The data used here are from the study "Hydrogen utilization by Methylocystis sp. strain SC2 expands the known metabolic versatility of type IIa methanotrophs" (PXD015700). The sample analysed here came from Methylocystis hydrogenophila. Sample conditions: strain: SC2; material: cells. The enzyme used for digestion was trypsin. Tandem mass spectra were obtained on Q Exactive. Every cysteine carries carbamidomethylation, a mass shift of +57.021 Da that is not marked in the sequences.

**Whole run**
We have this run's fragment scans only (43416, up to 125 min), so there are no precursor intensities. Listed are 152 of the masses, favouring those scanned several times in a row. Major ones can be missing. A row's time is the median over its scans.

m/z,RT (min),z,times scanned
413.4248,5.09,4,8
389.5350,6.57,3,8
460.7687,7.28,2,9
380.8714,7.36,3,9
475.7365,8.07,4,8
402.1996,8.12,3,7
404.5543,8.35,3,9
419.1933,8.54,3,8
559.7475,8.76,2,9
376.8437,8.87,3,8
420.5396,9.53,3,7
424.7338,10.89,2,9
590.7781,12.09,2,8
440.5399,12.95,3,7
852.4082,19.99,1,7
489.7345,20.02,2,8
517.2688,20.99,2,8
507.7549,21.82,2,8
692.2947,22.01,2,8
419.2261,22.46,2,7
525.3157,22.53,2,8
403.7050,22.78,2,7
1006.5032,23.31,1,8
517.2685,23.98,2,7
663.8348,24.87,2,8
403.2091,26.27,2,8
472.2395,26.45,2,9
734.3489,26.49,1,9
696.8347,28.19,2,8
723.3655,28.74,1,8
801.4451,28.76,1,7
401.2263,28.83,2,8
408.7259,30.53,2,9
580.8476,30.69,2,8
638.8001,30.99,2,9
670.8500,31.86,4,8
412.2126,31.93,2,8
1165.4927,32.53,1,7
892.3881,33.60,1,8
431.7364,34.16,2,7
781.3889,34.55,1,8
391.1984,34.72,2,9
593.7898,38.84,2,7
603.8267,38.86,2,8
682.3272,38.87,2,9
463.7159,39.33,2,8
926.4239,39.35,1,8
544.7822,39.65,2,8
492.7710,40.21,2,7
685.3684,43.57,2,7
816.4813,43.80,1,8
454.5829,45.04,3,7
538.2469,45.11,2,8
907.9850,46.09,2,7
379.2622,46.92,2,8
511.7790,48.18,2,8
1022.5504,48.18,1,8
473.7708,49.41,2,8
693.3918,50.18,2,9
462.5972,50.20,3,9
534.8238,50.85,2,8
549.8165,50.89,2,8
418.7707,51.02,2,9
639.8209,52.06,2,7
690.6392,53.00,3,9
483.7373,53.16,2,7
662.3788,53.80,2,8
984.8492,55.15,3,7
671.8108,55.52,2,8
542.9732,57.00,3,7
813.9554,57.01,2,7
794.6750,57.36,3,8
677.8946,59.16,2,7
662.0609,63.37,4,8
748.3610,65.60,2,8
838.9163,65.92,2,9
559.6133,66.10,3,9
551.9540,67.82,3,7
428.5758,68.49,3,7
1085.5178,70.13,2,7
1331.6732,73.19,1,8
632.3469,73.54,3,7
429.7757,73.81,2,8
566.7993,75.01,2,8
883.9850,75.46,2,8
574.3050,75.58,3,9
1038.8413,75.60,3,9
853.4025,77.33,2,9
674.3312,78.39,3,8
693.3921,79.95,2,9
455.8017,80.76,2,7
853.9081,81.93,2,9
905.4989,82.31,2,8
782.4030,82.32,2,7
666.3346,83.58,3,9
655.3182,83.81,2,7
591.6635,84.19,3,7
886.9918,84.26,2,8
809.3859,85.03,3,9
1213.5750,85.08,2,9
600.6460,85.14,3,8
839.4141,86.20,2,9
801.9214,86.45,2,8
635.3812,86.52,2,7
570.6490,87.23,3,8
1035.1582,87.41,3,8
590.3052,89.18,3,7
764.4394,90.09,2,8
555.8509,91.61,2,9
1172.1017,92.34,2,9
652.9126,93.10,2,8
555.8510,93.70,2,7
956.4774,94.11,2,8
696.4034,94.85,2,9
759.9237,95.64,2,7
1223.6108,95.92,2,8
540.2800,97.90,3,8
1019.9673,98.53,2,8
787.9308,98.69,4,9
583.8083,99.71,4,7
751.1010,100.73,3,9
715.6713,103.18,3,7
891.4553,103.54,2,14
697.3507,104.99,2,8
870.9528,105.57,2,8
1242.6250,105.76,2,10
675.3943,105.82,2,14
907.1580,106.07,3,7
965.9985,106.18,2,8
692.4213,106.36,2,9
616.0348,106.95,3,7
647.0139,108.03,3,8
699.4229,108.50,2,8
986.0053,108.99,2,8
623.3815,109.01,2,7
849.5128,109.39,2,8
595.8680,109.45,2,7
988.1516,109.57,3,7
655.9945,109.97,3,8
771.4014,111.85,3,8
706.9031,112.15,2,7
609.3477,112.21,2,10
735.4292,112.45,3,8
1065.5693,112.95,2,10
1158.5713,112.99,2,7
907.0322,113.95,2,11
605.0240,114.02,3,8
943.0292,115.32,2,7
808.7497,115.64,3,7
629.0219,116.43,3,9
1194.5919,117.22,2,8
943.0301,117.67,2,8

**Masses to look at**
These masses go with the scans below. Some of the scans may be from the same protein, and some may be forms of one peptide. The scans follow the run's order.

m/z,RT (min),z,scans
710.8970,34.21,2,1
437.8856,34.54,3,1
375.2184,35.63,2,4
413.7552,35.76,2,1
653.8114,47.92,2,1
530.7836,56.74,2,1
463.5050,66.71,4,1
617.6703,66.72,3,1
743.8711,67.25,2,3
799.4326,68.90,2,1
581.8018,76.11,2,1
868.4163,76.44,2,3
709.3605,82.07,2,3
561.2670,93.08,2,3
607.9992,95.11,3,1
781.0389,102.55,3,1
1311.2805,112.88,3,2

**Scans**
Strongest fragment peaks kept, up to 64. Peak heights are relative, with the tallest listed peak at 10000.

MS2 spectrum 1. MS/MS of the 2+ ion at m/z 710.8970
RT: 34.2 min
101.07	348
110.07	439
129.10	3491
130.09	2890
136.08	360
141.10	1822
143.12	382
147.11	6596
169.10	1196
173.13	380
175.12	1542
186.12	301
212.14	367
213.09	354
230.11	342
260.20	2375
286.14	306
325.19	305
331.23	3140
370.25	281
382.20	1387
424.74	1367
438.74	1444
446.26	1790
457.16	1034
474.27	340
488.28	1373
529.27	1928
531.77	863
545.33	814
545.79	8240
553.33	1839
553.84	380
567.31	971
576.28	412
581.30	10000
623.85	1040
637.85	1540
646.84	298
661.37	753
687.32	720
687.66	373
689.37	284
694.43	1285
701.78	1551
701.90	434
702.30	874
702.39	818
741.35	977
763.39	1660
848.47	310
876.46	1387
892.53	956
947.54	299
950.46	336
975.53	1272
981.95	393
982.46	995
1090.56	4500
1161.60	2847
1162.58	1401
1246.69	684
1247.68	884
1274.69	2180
Candidates, best first:
1) VSEGRPHIVDAIK (0.99)
Annotation: 110.07 -> immonium H; 129.10 -> y1-H2O; 130.09 -> y1-NH3; 147.11 -> y1; 169.10 -> b2-H2O; 260.20 -> y2; 286.14 -> VDA internal; 331.23 -> y3; 382.20 -> b7^2+; 438.74 -> b8^2+; 446.26 -> y4; 488.28 -> b9^2+; 529.27 -> b5; 545.33 -> y5; 545.79 -> b10^2+; 553.33 -> y10^2+; 581.30 -> b11^2+; 637.85 -> b12^2+; 661.37 -> y12^2+; 702.39 -> prec-NH3^2+; 763.39 -> b7; 848.47 -> a8; 876.46 -> b8; 892.53 -> y8; 947.54 -> a9; 975.53 -> b9; 1090.56 -> b10; 1161.60 -> b11; 1246.69 -> a12; 1247.68 -> a12 isotope; 1274.69 -> b12

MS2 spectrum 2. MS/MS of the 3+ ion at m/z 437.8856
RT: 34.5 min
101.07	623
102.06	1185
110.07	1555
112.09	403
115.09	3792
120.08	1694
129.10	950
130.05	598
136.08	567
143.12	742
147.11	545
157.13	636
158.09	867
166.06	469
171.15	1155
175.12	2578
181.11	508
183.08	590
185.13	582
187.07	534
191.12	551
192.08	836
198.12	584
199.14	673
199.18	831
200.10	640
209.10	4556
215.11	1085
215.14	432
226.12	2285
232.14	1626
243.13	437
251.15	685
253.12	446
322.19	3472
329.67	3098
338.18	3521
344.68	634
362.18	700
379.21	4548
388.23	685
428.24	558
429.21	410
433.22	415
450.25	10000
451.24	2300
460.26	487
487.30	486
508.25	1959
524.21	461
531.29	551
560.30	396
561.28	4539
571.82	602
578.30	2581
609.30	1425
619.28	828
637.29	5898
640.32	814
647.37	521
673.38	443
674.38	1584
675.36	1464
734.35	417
Candidates, best first: unassigned

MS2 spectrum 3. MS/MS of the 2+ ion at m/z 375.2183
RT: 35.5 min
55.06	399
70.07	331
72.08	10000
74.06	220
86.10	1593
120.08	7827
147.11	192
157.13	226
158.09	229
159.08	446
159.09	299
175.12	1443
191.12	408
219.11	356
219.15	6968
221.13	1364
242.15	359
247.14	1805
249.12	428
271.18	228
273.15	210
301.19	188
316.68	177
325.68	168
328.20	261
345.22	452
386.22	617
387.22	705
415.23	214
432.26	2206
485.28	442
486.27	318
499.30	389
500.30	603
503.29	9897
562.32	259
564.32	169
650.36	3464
Candidates, best first:
1) VFASGLR (0.99)
Annotation: 72.08 -> immonium V; 86.10 -> immonium L/I; 120.08 -> immonium F; 158.09 -> y1-NH3; 159.08 -> AS internal; 175.12 -> y1; 191.12 -> FA-CO internal; 219.11 -> FA internal; 219.15 -> a2; 247.14 -> b2; 271.18 -> y2-NH3; 316.68 -> y6-H2O^2+; 325.68 -> y6^2+; 328.20 -> y3-NH3; 345.22 -> y3; 415.23 -> y4-NH3; 432.26 -> y4; 485.28 -> y5-H2O; 486.27 -> y5-NH3; 503.29 -> y5; 650.36 -> y6

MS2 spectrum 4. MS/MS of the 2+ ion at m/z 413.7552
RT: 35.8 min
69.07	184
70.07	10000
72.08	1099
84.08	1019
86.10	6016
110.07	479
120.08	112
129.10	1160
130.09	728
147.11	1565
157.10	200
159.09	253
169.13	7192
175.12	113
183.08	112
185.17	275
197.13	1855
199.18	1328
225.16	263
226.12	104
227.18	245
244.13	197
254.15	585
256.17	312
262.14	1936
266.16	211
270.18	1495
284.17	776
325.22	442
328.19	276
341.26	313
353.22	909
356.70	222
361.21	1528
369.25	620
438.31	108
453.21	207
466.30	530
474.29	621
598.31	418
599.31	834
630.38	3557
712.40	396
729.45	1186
Candidates, best first:
1) PVGVIVDK (0.99)
Annotation: 70.07 -> immonium P; 72.08 -> immonium V; 84.08 -> immonium K-NH3; 86.10 -> immonium L/I; 129.10 -> y1-H2O; 130.09 -> y1-NH3; 147.11 -> y1; 157.10 -> VG internal; 169.13 -> a2; 197.13 -> b2; 244.13 -> y2-H2O; 254.15 -> b3; 256.17 -> VGV internal; 262.14 -> y2; 270.18 -> GVI internal; 325.22 -> a4; 328.19 -> IVD internal; 353.22 -> b4; 361.21 -> y3; 369.25 -> VGVI internal; 438.31 -> a5; 466.30 -> b5; 474.29 -> y4; 630.38 -> y6; 729.45 -> y7

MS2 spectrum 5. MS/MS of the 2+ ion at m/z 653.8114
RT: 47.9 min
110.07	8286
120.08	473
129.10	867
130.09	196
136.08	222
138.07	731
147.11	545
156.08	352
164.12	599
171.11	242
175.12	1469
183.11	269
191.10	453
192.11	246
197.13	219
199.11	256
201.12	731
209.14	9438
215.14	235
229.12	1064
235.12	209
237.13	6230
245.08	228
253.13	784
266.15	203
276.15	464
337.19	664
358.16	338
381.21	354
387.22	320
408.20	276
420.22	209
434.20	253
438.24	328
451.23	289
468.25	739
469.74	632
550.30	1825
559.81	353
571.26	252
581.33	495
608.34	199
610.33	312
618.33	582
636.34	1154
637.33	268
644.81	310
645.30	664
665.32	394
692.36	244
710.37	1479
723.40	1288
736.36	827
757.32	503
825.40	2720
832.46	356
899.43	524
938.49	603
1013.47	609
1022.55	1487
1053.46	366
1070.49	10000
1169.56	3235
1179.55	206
Candidates, best first:
1) HVGNYADVFER (0.99)
Annotation: 110.07 -> immonium H; 120.08 -> immonium F; 136.08 -> immonium Y; 175.12 -> y1; 209.14 -> a2; 237.13 -> b2; 276.15 -> b3-H2O; 408.20 -> b4; 434.20 -> y3-NH3; 451.23 -> y3; 550.30 -> y4; 571.26 -> b5; 644.81 -> prec-H2O^2+; 645.30 -> prec-NH3^2+; 665.32 -> y5; 736.36 -> y6; 899.43 -> y7; 1013.47 -> y8; 1053.46 -> y9-NH3; 1070.49 -> y9; 1169.56 -> y10

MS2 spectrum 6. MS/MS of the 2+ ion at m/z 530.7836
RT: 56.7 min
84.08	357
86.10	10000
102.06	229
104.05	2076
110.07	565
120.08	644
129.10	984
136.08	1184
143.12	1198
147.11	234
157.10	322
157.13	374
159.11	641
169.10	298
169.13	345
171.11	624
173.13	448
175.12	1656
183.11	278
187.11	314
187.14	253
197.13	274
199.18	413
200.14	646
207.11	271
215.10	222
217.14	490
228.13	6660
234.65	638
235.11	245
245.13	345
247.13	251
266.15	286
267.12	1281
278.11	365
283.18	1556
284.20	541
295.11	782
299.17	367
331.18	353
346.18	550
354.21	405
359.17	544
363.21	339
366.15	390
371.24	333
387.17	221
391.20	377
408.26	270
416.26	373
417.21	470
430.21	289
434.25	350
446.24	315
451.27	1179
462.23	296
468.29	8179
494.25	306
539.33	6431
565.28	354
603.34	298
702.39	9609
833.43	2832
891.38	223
Candidates, best first:
1) GGLMYAPPVR (0.99)
Annotation: 86.10 -> immonium L/I; 104.05 -> immonium M; 136.08 -> immonium Y; 143.12 -> GL-CO internal; 169.10 -> AP internal; 169.13 -> PV-CO internal; 171.11 -> GL internal; 175.12 -> y1; 197.13 -> PV internal; 200.14 -> a3; 207.11 -> YA-CO internal; 217.14 -> LM-CO internal; 228.13 -> b3; 235.11 -> YA internal; 245.13 -> LM internal; 266.15 -> APP internal; 267.12 -> MY-CO internal; 295.11 -> MY internal; 331.18 -> a4; 354.21 -> y3-NH3; 359.17 -> b4; 366.15 -> MYA internal; 371.24 -> y3; 451.27 -> y4-NH3; 468.29 -> y4; 539.33 -> y5; 702.39 -> y6; 833.43 -> y7

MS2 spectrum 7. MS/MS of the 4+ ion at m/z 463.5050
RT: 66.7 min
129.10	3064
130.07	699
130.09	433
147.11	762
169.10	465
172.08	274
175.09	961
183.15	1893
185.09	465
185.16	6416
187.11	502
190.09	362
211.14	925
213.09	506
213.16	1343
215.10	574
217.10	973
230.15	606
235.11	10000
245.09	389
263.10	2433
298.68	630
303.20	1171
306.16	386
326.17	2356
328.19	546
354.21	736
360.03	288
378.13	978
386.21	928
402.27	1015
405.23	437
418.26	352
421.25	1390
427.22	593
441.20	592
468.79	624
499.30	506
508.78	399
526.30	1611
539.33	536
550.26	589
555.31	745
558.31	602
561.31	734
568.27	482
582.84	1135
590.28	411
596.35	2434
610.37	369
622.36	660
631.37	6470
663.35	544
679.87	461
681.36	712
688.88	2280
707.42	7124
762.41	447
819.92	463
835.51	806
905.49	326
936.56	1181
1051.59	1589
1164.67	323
Candidates, best first:
1) LVDFDPLDTKPAHVGVK (0.99)
Annotation: 129.10 -> y1-H2O; 130.09 -> y1-NH3; 147.11 -> y1; 169.10 -> PA internal; 183.15 -> PL-CO internal; 185.09 -> DP-CO internal; 185.16 -> a2; 187.11 -> VD-CO internal; 211.14 -> PL internal; 213.09 -> DP internal; 213.16 -> b2; 215.10 -> VD internal; 230.15 -> TK internal; 235.11 -> DF-CO internal; 263.10 -> DF internal; 303.20 -> y3; 306.16 -> PAH internal; 326.17 -> DPL internal; 328.19 -> b3; 354.21 -> y7^2+; 378.13 -> DFD internal; 402.27 -> y4; 405.23 -> PAHV internal; 418.26 -> y8^2+; 421.25 -> y12^3+; 427.22 -> PLDT internal; 441.20 -> DPLD internal; 468.79 -> y9^2+; 526.30 -> y10^2+; 539.33 -> y5; 555.31 -> PLDTK internal; 561.31 -> PAHVGV internal; 582.84 -> y11^2+; 590.28 -> b5; 610.37 -> y6; 622.36 -> y12-H2O^2+; 631.37 -> y12^2+; 679.87 -> y13-H2O^2+; 688.88 -> y13^2+; 707.42 -> y7; 762.41 -> y14^2+; 819.92 -> y15^2+; 835.51 -> y8; 936.56 -> y9; 1051.59 -> y10; 1164.67 -> y11

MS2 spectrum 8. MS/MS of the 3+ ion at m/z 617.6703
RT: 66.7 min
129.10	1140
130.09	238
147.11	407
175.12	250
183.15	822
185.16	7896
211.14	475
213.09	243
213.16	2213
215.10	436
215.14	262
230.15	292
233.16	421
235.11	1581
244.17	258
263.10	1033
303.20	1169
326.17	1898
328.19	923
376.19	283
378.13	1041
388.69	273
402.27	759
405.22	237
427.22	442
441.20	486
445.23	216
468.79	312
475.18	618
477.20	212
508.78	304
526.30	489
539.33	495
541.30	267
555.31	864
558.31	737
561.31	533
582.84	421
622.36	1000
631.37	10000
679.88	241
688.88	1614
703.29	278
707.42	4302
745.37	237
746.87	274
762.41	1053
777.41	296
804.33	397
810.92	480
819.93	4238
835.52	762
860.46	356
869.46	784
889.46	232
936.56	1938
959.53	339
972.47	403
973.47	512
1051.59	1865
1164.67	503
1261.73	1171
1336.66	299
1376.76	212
Same neutral mass as scan 7, in a different charge state and at about the same time. Shared peaks include that scan's y10, y10^2+, y11, y11^2+, y12^2+, y13^2+, y14^2+ and y15^2+.
Candidates, best first:
1) LVDFDPLDTKPAHVGVK (0.99)
Annotation: 129.10 -> y1-H2O; 130.09 -> y1-NH3; 147.11 -> y1; 183.15 -> PL-CO internal; 185.16 -> a2; 211.14 -> PL internal; 213.09 -> DP internal; 213.16 -> b2; 215.10 -> VD internal; 230.15 -> TK internal; 235.11 -> DF-CO internal; 263.10 -> DF internal; 303.20 -> y3; 326.17 -> DPL internal; 328.19 -> b3; 378.13 -> DFD internal; 402.27 -> y4; 405.22 -> PAHV internal; 427.22 -> PLDT internal; 441.20 -> DPLD internal; 468.79 -> y9^2+; 475.18 -> DFDP internal; 477.20 -> VDFD internal; 526.30 -> y10^2+; 539.33 -> y5; 555.31 -> PLDTK internal; 561.31 -> PAHVGV internal; 582.84 -> y11^2+; 622.36 -> y12-H2O^2+; 631.37 -> y12^2+; 679.88 -> y13-H2O^2+; 688.88 -> y13^2+; 707.42 -> y7; 762.41 -> y14^2+; 810.92 -> y15-H2O^2+; 819.93 -> y15^2+; 835.52 -> y8; 860.46 -> y16-H2O^2+; 869.46 -> y16^2+; 936.56 -> y9; 1051.59 -> y10; 1164.67 -> y11; 1261.73 -> y12; 1376.76 -> y13

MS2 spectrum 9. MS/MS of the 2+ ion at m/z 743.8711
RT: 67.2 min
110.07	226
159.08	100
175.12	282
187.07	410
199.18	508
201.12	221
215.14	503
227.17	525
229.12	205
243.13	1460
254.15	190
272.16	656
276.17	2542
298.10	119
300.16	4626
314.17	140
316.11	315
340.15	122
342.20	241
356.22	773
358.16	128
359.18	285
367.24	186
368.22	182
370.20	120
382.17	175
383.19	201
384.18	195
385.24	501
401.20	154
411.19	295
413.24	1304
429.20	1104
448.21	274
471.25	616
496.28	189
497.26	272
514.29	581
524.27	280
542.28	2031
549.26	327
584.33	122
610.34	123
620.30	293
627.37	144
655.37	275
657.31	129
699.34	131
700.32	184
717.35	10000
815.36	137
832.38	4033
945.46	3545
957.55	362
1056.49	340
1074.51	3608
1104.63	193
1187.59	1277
Candidates, best first:
1) ADILEIDPATGDTR (0.99)
Annotation: 159.08 -> a2; 175.12 -> y1; 187.07 -> b2; 199.18 -> IL-CO internal; 201.12 -> DI-CO internal; 215.14 -> LE-CO internal; 227.17 -> IL internal; 229.12 -> DI internal; 243.13 -> LE internal; 272.16 -> a3; 276.17 -> y2; 300.16 -> b3; 340.15 -> EID-H2O internal; 342.20 -> DIL internal; 356.22 -> ILE internal; 358.16 -> EID internal; 359.18 -> y7^2+; 385.24 -> a4; 413.24 -> b4; 448.21 -> y4; 471.25 -> DILE internal; 514.29 -> a5; 524.27 -> b5-H2O; 542.28 -> b5; 549.26 -> y5; 620.30 -> y6; 627.37 -> a6; 655.37 -> b6; 699.34 -> y7-H2O; 700.32 -> y7-NH3; 717.35 -> y7; 815.36 -> y8-NH3; 832.38 -> y8; 945.46 -> y9; 1056.49 -> y10-H2O; 1074.51 -> y10; 1187.59 -> y11

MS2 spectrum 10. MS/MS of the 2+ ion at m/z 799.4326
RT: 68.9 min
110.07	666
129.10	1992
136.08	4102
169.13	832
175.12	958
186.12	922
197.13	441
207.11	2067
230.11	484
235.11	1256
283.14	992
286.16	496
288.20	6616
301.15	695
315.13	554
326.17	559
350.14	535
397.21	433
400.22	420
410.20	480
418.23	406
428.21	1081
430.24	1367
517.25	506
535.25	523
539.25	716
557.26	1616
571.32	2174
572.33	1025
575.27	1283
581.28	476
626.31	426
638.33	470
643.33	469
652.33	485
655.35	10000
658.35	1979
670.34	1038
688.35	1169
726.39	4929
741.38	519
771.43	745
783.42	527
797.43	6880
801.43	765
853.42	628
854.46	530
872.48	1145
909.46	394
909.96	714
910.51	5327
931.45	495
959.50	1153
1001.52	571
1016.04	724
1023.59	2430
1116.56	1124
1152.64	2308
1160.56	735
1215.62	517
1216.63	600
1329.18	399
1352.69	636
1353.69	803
Candidates, best first: not identified
Part of the spectrum fits: YADGKPVEATQIVLSHQHVDETLSPADIR (4+), giving 175.12 -> y1; 235.11 -> b2; 288.20 -> y2; 350.14 -> b3; 535.25 -> b5; 571.32 -> y5; 658.35 -> y6; 771.43 -> y7; 872.48 -> y8; 931.45 -> b9; 1001.52 -> y9; 1116.56 -> y10; 1160.56 -> b11; 1215.62 -> y11; 1352.69 -> y12

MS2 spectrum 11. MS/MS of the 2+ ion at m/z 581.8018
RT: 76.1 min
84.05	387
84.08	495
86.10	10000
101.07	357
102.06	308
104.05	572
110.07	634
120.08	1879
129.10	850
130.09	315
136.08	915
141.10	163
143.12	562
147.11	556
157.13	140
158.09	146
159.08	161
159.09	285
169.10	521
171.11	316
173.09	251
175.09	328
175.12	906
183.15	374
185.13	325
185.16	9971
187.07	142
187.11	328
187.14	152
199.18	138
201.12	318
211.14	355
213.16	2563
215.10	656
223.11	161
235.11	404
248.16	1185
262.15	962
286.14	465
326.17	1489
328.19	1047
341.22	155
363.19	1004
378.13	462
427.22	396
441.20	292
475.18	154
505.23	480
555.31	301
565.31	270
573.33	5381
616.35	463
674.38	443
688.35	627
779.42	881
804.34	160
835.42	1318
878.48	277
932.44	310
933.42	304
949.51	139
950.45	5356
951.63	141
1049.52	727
Compared with scan 8, this peptide measures about 688.40 Da lighter. Shared peaks include that scan's b2, b3 and y1. Moved by the same mass: that scan's y9 to 248.16 (y2 here), y10 to 363.19 (y3 here), y12 to 573.33 (y5 here), y13 to 688.35 (y6 here).
Candidates, best first:
1) LVDFDPLDTK (0.99)
Annotation: 84.08 -> immonium K-NH3; 86.10 -> immonium L/I; 120.08 -> immonium F; 129.10 -> y1-H2O; 130.09 -> y1-NH3; 147.11 -> y1; 183.15 -> PL-CO internal; 185.16 -> a2; 187.11 -> VD-CO internal; 211.14 -> PL internal; 213.16 -> b2; 215.10 -> VD internal; 248.16 -> y2; 326.17 -> DPL internal; 328.19 -> b3; 363.19 -> y3; 378.13 -> DFD internal; 427.22 -> PLDT internal; 441.20 -> DPLD internal; 475.18 -> DFDP internal; 555.31 -> y5-H2O; 573.33 -> y5; 688.35 -> y6; 835.42 -> y7; 932.44 -> y8-H2O; 933.42 -> y8-NH3; 950.45 -> y8; 1049.52 -> y9

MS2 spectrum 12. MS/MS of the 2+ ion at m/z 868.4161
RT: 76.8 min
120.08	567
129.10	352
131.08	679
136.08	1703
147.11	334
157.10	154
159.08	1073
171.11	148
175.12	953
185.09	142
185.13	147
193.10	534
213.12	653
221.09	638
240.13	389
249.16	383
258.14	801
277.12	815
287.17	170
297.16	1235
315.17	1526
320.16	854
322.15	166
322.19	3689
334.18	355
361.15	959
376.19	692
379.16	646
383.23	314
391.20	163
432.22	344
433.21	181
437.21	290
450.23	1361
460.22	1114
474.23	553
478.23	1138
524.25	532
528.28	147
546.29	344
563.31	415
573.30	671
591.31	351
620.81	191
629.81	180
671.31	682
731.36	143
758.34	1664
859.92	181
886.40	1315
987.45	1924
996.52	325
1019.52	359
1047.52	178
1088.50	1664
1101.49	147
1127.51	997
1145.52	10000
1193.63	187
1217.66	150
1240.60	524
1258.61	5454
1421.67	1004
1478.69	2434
Candidates, best first: unidentified

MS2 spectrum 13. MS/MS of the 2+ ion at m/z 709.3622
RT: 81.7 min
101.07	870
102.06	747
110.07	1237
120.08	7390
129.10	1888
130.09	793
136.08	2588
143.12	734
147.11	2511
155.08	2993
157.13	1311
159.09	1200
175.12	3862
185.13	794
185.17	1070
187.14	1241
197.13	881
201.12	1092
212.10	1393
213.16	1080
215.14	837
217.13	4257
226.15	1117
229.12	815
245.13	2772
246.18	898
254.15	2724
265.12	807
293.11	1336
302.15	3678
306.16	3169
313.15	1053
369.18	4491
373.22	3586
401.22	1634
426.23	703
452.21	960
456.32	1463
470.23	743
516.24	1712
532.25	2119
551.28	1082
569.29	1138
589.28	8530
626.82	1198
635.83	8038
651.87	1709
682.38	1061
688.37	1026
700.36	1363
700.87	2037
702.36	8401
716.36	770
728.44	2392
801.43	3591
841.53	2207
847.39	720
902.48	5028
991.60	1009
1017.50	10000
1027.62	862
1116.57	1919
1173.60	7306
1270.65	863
Candidates, best first:
1) FPGVDTVLGPEMR (0.99)
Annotation: 102.06 -> immonium E; 120.08 -> immonium F; 155.08 -> PG internal; 175.12 -> y1; 185.17 -> VL-CO internal; 201.12 -> TV internal; 213.16 -> VL internal; 217.13 -> a2; 245.13 -> b2; 254.15 -> PGV internal; 302.15 -> b3; 306.16 -> y2; 369.18 -> PGVD internal; 373.22 -> a4; 401.22 -> b4; 516.24 -> b5; 532.25 -> y4; 569.29 -> PGVDTV internal; 589.28 -> y5; 626.82 -> y12-H2O^2+; 635.83 -> y12^2+; 688.37 -> a7; 700.36 -> prec-H2O^2+; 700.87 -> prec-H2O^2+ isotope; 702.36 -> y6; 716.36 -> b7; 801.43 -> y7; 902.48 -> y8; 1017.50 -> y9; 1116.57 -> y10; 1173.60 -> y11; 1270.65 -> y12

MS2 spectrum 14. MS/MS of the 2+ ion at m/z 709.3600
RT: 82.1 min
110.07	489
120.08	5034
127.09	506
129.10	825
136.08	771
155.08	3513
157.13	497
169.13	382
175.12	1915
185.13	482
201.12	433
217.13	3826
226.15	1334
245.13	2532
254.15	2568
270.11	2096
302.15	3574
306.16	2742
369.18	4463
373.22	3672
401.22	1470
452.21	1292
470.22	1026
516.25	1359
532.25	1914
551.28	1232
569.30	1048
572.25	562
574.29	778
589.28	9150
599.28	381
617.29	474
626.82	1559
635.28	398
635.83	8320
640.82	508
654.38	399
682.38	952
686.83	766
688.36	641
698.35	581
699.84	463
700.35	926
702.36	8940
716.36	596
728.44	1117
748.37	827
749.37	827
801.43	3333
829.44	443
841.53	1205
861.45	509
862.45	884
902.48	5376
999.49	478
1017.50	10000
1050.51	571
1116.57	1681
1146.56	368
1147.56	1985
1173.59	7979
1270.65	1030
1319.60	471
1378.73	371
Same precursor as scan 13 and at about the same time. Recurring here: that scan's y6, y7, y8, y9, y10, y11, y12 and y12^2+.
Candidates, best first:
1) FPGVDTVLGPEMR (0.99)
Annotation: 120.08 -> immonium F; 127.09 -> PG-CO internal; 155.08 -> PG internal; 175.12 -> y1; 201.12 -> TV internal; 217.13 -> a2; 245.13 -> b2; 254.15 -> PGV internal; 302.15 -> b3; 306.16 -> y2; 369.18 -> PGVD internal; 373.22 -> a4; 401.22 -> b4; 470.22 -> PGVDT internal; 516.25 -> b5; 532.25 -> y4; 569.30 -> PGVDTV internal; 572.25 -> y5-NH3; 589.28 -> y5; 599.28 -> b6-H2O; 617.29 -> b6; 626.82 -> y12-H2O^2+; 635.83 -> y12^2+; 688.36 -> a7; 698.35 -> b7-H2O; 700.35 -> prec-H2O^2+; 702.36 -> y6; 716.36 -> b7; 801.43 -> y7; 829.44 -> b8; 902.48 -> y8; 999.49 -> y9-H2O; 1017.50 -> y9; 1116.57 -> y10; 1173.59 -> y11; 1270.65 -> y12

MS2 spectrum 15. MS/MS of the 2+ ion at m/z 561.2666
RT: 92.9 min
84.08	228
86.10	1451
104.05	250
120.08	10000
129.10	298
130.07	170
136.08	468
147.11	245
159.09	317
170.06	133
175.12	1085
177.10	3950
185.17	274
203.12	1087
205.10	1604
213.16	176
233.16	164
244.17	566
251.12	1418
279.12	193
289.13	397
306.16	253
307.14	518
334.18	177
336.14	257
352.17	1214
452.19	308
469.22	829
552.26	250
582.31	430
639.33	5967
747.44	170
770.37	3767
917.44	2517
Candidates, best first:
1) GFFMGLYMR (0.99)
Annotation: 86.10 -> immonium L/I; 104.05 -> immonium M; 120.08 -> immonium F; 136.08 -> immonium Y; 175.12 -> y1; 177.10 -> a2; 205.10 -> b2; 251.12 -> FM-CO internal; 279.12 -> FM internal; 289.13 -> y2-NH3; 306.16 -> y2; 334.18 -> GLY internal; 336.14 -> FMG internal; 352.17 -> b3; 452.19 -> y3-NH3; 469.22 -> y3; 552.26 -> prec-H2O^2+; 582.31 -> y4; 639.33 -> y5; 770.37 -> y6; 917.44 -> y7

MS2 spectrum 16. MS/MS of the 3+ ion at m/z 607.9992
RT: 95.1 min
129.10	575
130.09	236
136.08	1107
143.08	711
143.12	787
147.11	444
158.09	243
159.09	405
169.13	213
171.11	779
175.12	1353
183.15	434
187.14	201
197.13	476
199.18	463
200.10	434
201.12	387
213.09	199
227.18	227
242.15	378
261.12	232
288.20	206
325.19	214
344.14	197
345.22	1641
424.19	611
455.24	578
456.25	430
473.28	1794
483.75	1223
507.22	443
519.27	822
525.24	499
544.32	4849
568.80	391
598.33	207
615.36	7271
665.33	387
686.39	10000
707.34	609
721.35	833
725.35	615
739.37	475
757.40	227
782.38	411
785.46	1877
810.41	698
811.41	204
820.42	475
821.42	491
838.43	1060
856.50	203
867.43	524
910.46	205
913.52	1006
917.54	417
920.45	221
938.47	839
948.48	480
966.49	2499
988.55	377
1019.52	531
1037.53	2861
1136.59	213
Candidates, best first:
1) VPYYTTLAGAVAAAQGIR (0.99)
Annotation: 136.08 -> immonium Y; 143.08 -> AA internal; 143.12 -> AV-CO internal; 158.09 -> y1-NH3; 169.13 -> a2; 171.11 -> AV internal; 175.12 -> y1; 197.13 -> b2; 200.10 -> AQ internal; 242.15 -> LAG internal; 261.12 -> PY internal; 288.20 -> y2; 345.22 -> y3; 424.19 -> PYY internal; 456.25 -> y4-NH3; 473.28 -> y4; 525.24 -> PYYT internal; 544.32 -> y5; 598.33 -> y6-NH3; 615.36 -> y6; 686.39 -> y7; 707.34 -> b6-H2O; 725.35 -> b6; 739.37 -> PYYTTL internal; 785.46 -> y8; 820.42 -> b7-H2O; 821.42 -> b7-H2O isotope; 838.43 -> b7; 856.50 -> y9; 913.52 -> y10; 948.48 -> b9-H2O; 966.49 -> b9; 1019.52 -> b10-H2O; 1037.53 -> b10; 1136.59 -> b11

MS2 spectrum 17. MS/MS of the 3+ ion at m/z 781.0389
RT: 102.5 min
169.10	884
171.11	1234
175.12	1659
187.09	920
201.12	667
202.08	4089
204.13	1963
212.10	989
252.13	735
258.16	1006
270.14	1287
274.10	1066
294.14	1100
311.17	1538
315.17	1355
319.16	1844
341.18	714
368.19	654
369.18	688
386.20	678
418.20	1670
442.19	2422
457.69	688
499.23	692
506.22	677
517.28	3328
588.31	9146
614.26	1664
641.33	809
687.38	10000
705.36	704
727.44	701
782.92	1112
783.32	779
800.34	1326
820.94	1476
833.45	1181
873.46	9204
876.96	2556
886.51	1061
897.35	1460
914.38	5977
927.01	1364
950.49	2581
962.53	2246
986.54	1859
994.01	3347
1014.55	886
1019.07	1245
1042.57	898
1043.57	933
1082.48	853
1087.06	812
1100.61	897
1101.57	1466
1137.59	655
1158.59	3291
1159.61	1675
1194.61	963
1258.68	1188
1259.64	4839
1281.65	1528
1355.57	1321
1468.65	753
Candidates, best first:
1) NPVGMDWNPATGDLWVAVNER (0.98)
Annotation: 169.10 -> PA internal; 171.11 -> VA internal; 175.12 -> y1; 212.10 -> b2; 252.13 -> PAT-H2O internal; 270.14 -> PAT internal; 274.10 -> TGD internal; 294.14 -> b3-NH3; 311.17 -> b3; 368.19 -> b4; 442.19 -> PATGD internal; 499.23 -> b5; 517.28 -> y4; 588.31 -> y5; 614.26 -> b6; 687.38 -> y6; 705.36 -> y13-H2O^2+; 783.32 -> b7-NH3; 800.34 -> b7; 873.46 -> y7; 897.35 -> b8-NH3; 914.38 -> b8; 986.54 -> y8; 1082.48 -> b10; 1101.57 -> y9; 1158.59 -> y10; 1259.64 -> y11; 1355.57 -> b13; 1468.65 -> b14

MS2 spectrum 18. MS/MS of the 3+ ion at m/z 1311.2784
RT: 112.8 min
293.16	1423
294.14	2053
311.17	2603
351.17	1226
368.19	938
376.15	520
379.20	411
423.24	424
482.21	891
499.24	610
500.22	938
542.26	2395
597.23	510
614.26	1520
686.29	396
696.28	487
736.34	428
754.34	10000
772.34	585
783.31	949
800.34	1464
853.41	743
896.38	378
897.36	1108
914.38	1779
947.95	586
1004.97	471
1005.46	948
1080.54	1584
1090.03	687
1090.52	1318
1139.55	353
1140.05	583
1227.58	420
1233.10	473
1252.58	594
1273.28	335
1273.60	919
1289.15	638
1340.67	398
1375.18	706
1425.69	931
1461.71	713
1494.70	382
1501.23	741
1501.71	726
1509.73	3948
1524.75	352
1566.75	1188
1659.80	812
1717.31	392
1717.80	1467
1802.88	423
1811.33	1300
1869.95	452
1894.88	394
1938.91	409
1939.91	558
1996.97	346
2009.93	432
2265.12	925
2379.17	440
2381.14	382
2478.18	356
Relative to scan 17, this peptide measures about 1590.72 Da heavier. Shared peaks include scan 17's b3, b4, b5, b6, b7 and b8.
Candidates, best first:
1) NPVGMDWNPATGDLWVAVNERDEIGDNLVPDYMTK (0.99)
Annotation: 293.16 -> b3-H2O; 294.14 -> b3-NH3; 311.17 -> b3; 351.17 -> b4-NH3; 368.19 -> b4; 376.15 -> PDY internal; 379.20 -> y3; 482.21 -> b5-NH3; 499.24 -> b5; 500.22 -> PVGMD internal; 542.26 -> y4; 597.23 -> b6-NH3; 614.26 -> b6; 686.29 -> PVGMDW internal; 736.34 -> y6-H2O; 754.34 -> y6; 772.34 -> a7; 783.31 -> b7-NH3; 800.34 -> b7; 853.41 -> y7; 896.38 -> b8-H2O; 897.36 -> b8-NH3; 914.38 -> b8; 947.95 -> y16^2+; 1004.97 -> y17^2+; 1080.54 -> y9; 1090.03 -> y19^2+; 1090.52 -> y19^2+ isotope; 1139.55 -> y20^2+; 1140.05 -> y20^2+ isotope; 1252.58 -> y11; 1273.28 -> y34^3+; 1273.60 -> y34^3+ isotope; 1289.15 -> y22^2+; 1375.18 -> y24^2+; 1425.69 -> y25^2+; 1494.70 -> y13; 1501.23 -> y27-NH3^2+; 1509.73 -> y27^2+; 1566.75 -> y28^2+; 1659.80 -> y29^2+; 1717.31 -> y30^2+; 1717.80 -> y30^2+ isotope; 1811.33 -> y32^2+; 1894.88 -> y16

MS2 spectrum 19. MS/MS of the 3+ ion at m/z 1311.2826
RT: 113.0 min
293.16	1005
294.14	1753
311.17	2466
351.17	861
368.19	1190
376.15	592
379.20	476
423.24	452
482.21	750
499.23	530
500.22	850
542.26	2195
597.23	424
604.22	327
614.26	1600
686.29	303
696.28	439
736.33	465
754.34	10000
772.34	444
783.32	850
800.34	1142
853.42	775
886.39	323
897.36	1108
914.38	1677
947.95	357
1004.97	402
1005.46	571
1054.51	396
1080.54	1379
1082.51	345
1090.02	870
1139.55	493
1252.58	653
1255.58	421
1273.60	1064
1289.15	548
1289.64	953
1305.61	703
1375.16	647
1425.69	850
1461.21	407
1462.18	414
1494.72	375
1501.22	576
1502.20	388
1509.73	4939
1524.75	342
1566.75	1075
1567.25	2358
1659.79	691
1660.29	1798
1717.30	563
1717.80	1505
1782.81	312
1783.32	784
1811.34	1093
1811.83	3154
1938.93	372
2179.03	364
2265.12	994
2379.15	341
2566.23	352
Same precursor as scan 18 and at about the same time. The peaks in common include scan 18's y20^2+, y24^2+, y25^2+, y27^2+, y28^2+, y29^2+, y30^2+ and y32^2+.
Candidates, best first:
1) NPVGMDWNPATGDLWVAVNERDEIGDNLVPDYMTK (0.99)
Annotation: 293.16 -> b3-H2O; 294.14 -> b3-NH3; 311.17 -> b3; 351.17 -> b4-NH3; 368.19 -> b4; 376.15 -> PDY internal; 379.20 -> y3; 482.21 -> b5-NH3; 499.23 -> b5; 500.22 -> PVGMD internal; 542.26 -> y4; 597.23 -> b6-NH3; 614.26 -> b6; 736.33 -> y6-H2O; 754.34 -> y6; 772.34 -> a7; 783.32 -> b7-NH3; 800.34 -> b7; 853.42 -> y7; 886.39 -> a8; 897.36 -> b8-NH3; 914.38 -> b8; 947.95 -> y16^2+; 1004.97 -> y17^2+; 1005.46 -> y17^2+ isotope; 1054.51 -> y18^2+; 1080.54 -> y9; 1090.02 -> y19^2+; 1139.55 -> y20^2+; 1252.58 -> y11; 1305.61 -> prec-NH3^3+; 1375.16 -> y24^2+; 1425.69 -> y25^2+; 1461.21 -> y26^2+; 1494.72 -> y13; 1501.22 -> y27-NH3^2+; 1509.73 -> y27^2+; 1566.75 -> y28^2+; 1567.25 -> y28^2+ isotope; 1659.79 -> y29^2+; 1660.29 -> y29^2+ isotope; 1717.30 -> y30^2+; 1717.80 -> y30^2+ isotope; 1782.81 -> y31^2+; 1783.32 -> y31^2+ isotope; 1811.34 -> y32^2+; 1811.83 -> y32^2+ isotope; 2179.03 -> y19

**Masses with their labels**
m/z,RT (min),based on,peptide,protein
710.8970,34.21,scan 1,VSEGRPHIVDAIK,carB
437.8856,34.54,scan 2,unlabelled,-
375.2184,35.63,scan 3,VFASGLR,Sorbosone dehydrogenase family protein (A0ABX6EKV1)
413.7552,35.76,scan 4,PVGVIVDK,Sorbosone dehydrogenase family protein (A0ABX6EKV1)
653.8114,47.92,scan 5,HVGNYADVFER,Amino acid ABC transporter substrate-binding protein (A0ABX6ECK7)
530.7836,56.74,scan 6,GGLMYAPPVR,Amino acid ABC transporter substrate-binding protein (A0ABX6ECK7)
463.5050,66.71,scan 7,LVDFDPLDTKPAHVGVK,carB
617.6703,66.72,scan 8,LVDFDPLDTKPAHVGVK,carB
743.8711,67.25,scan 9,ADILEIDPATGDTR,Sorbosone dehydrogenase family protein (A0ABX6EKV1)
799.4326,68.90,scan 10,unlabelled,-
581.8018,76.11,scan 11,LVDFDPLDTK,carB
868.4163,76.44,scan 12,unlabelled,-
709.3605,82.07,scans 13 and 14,FPGVDTVLGPEMR,carB
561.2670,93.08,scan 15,GFFMGLYMR,Sorbosone dehydrogenase family protein (A0ABX6EKV1)
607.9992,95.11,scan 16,VPYYTTLAGAVAAAQGIR,carB
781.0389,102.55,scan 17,NPVGMDWNPATGDLWVAVNER,Sorbosone dehydrogenase family protein (A0ABX6EKV1)
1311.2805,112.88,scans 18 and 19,NPVGMDWNPATGDLWVAVNERDEIGDNLVPDYMTK,Sorbosone dehydrogenase family protein (A0ABX6EKV1)

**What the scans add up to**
- Scans 1, 7, 8, 11, 13, 14 and 16: 5 peptides of Carbamoyl phosphate synthase large chain (carB, A0ABX6EE01, Methylocystis rosea). These scans cover residues 910-926, 935-947, 1029-1041 and 1073-1090 of its 1112 residues.
- Scans 3, 4, 9, 15, 17, 18 and 19: 6 peptides of Sorbosone dehydrogenase family protein (F7D13_15770, A0ABX6EKV1, Methylocystis rosea). These scans cover residues 114-122, 242-297 and 411-418 of its 443 residues.
- Scans 5 and 6: 2 peptides of Amino acid ABC transporter substrate-binding protein (F7D13_00760, A0ABX6ECK7, Methylocystis rosea). These scans cover residues 303-313 and 334-343 of its 343 residues.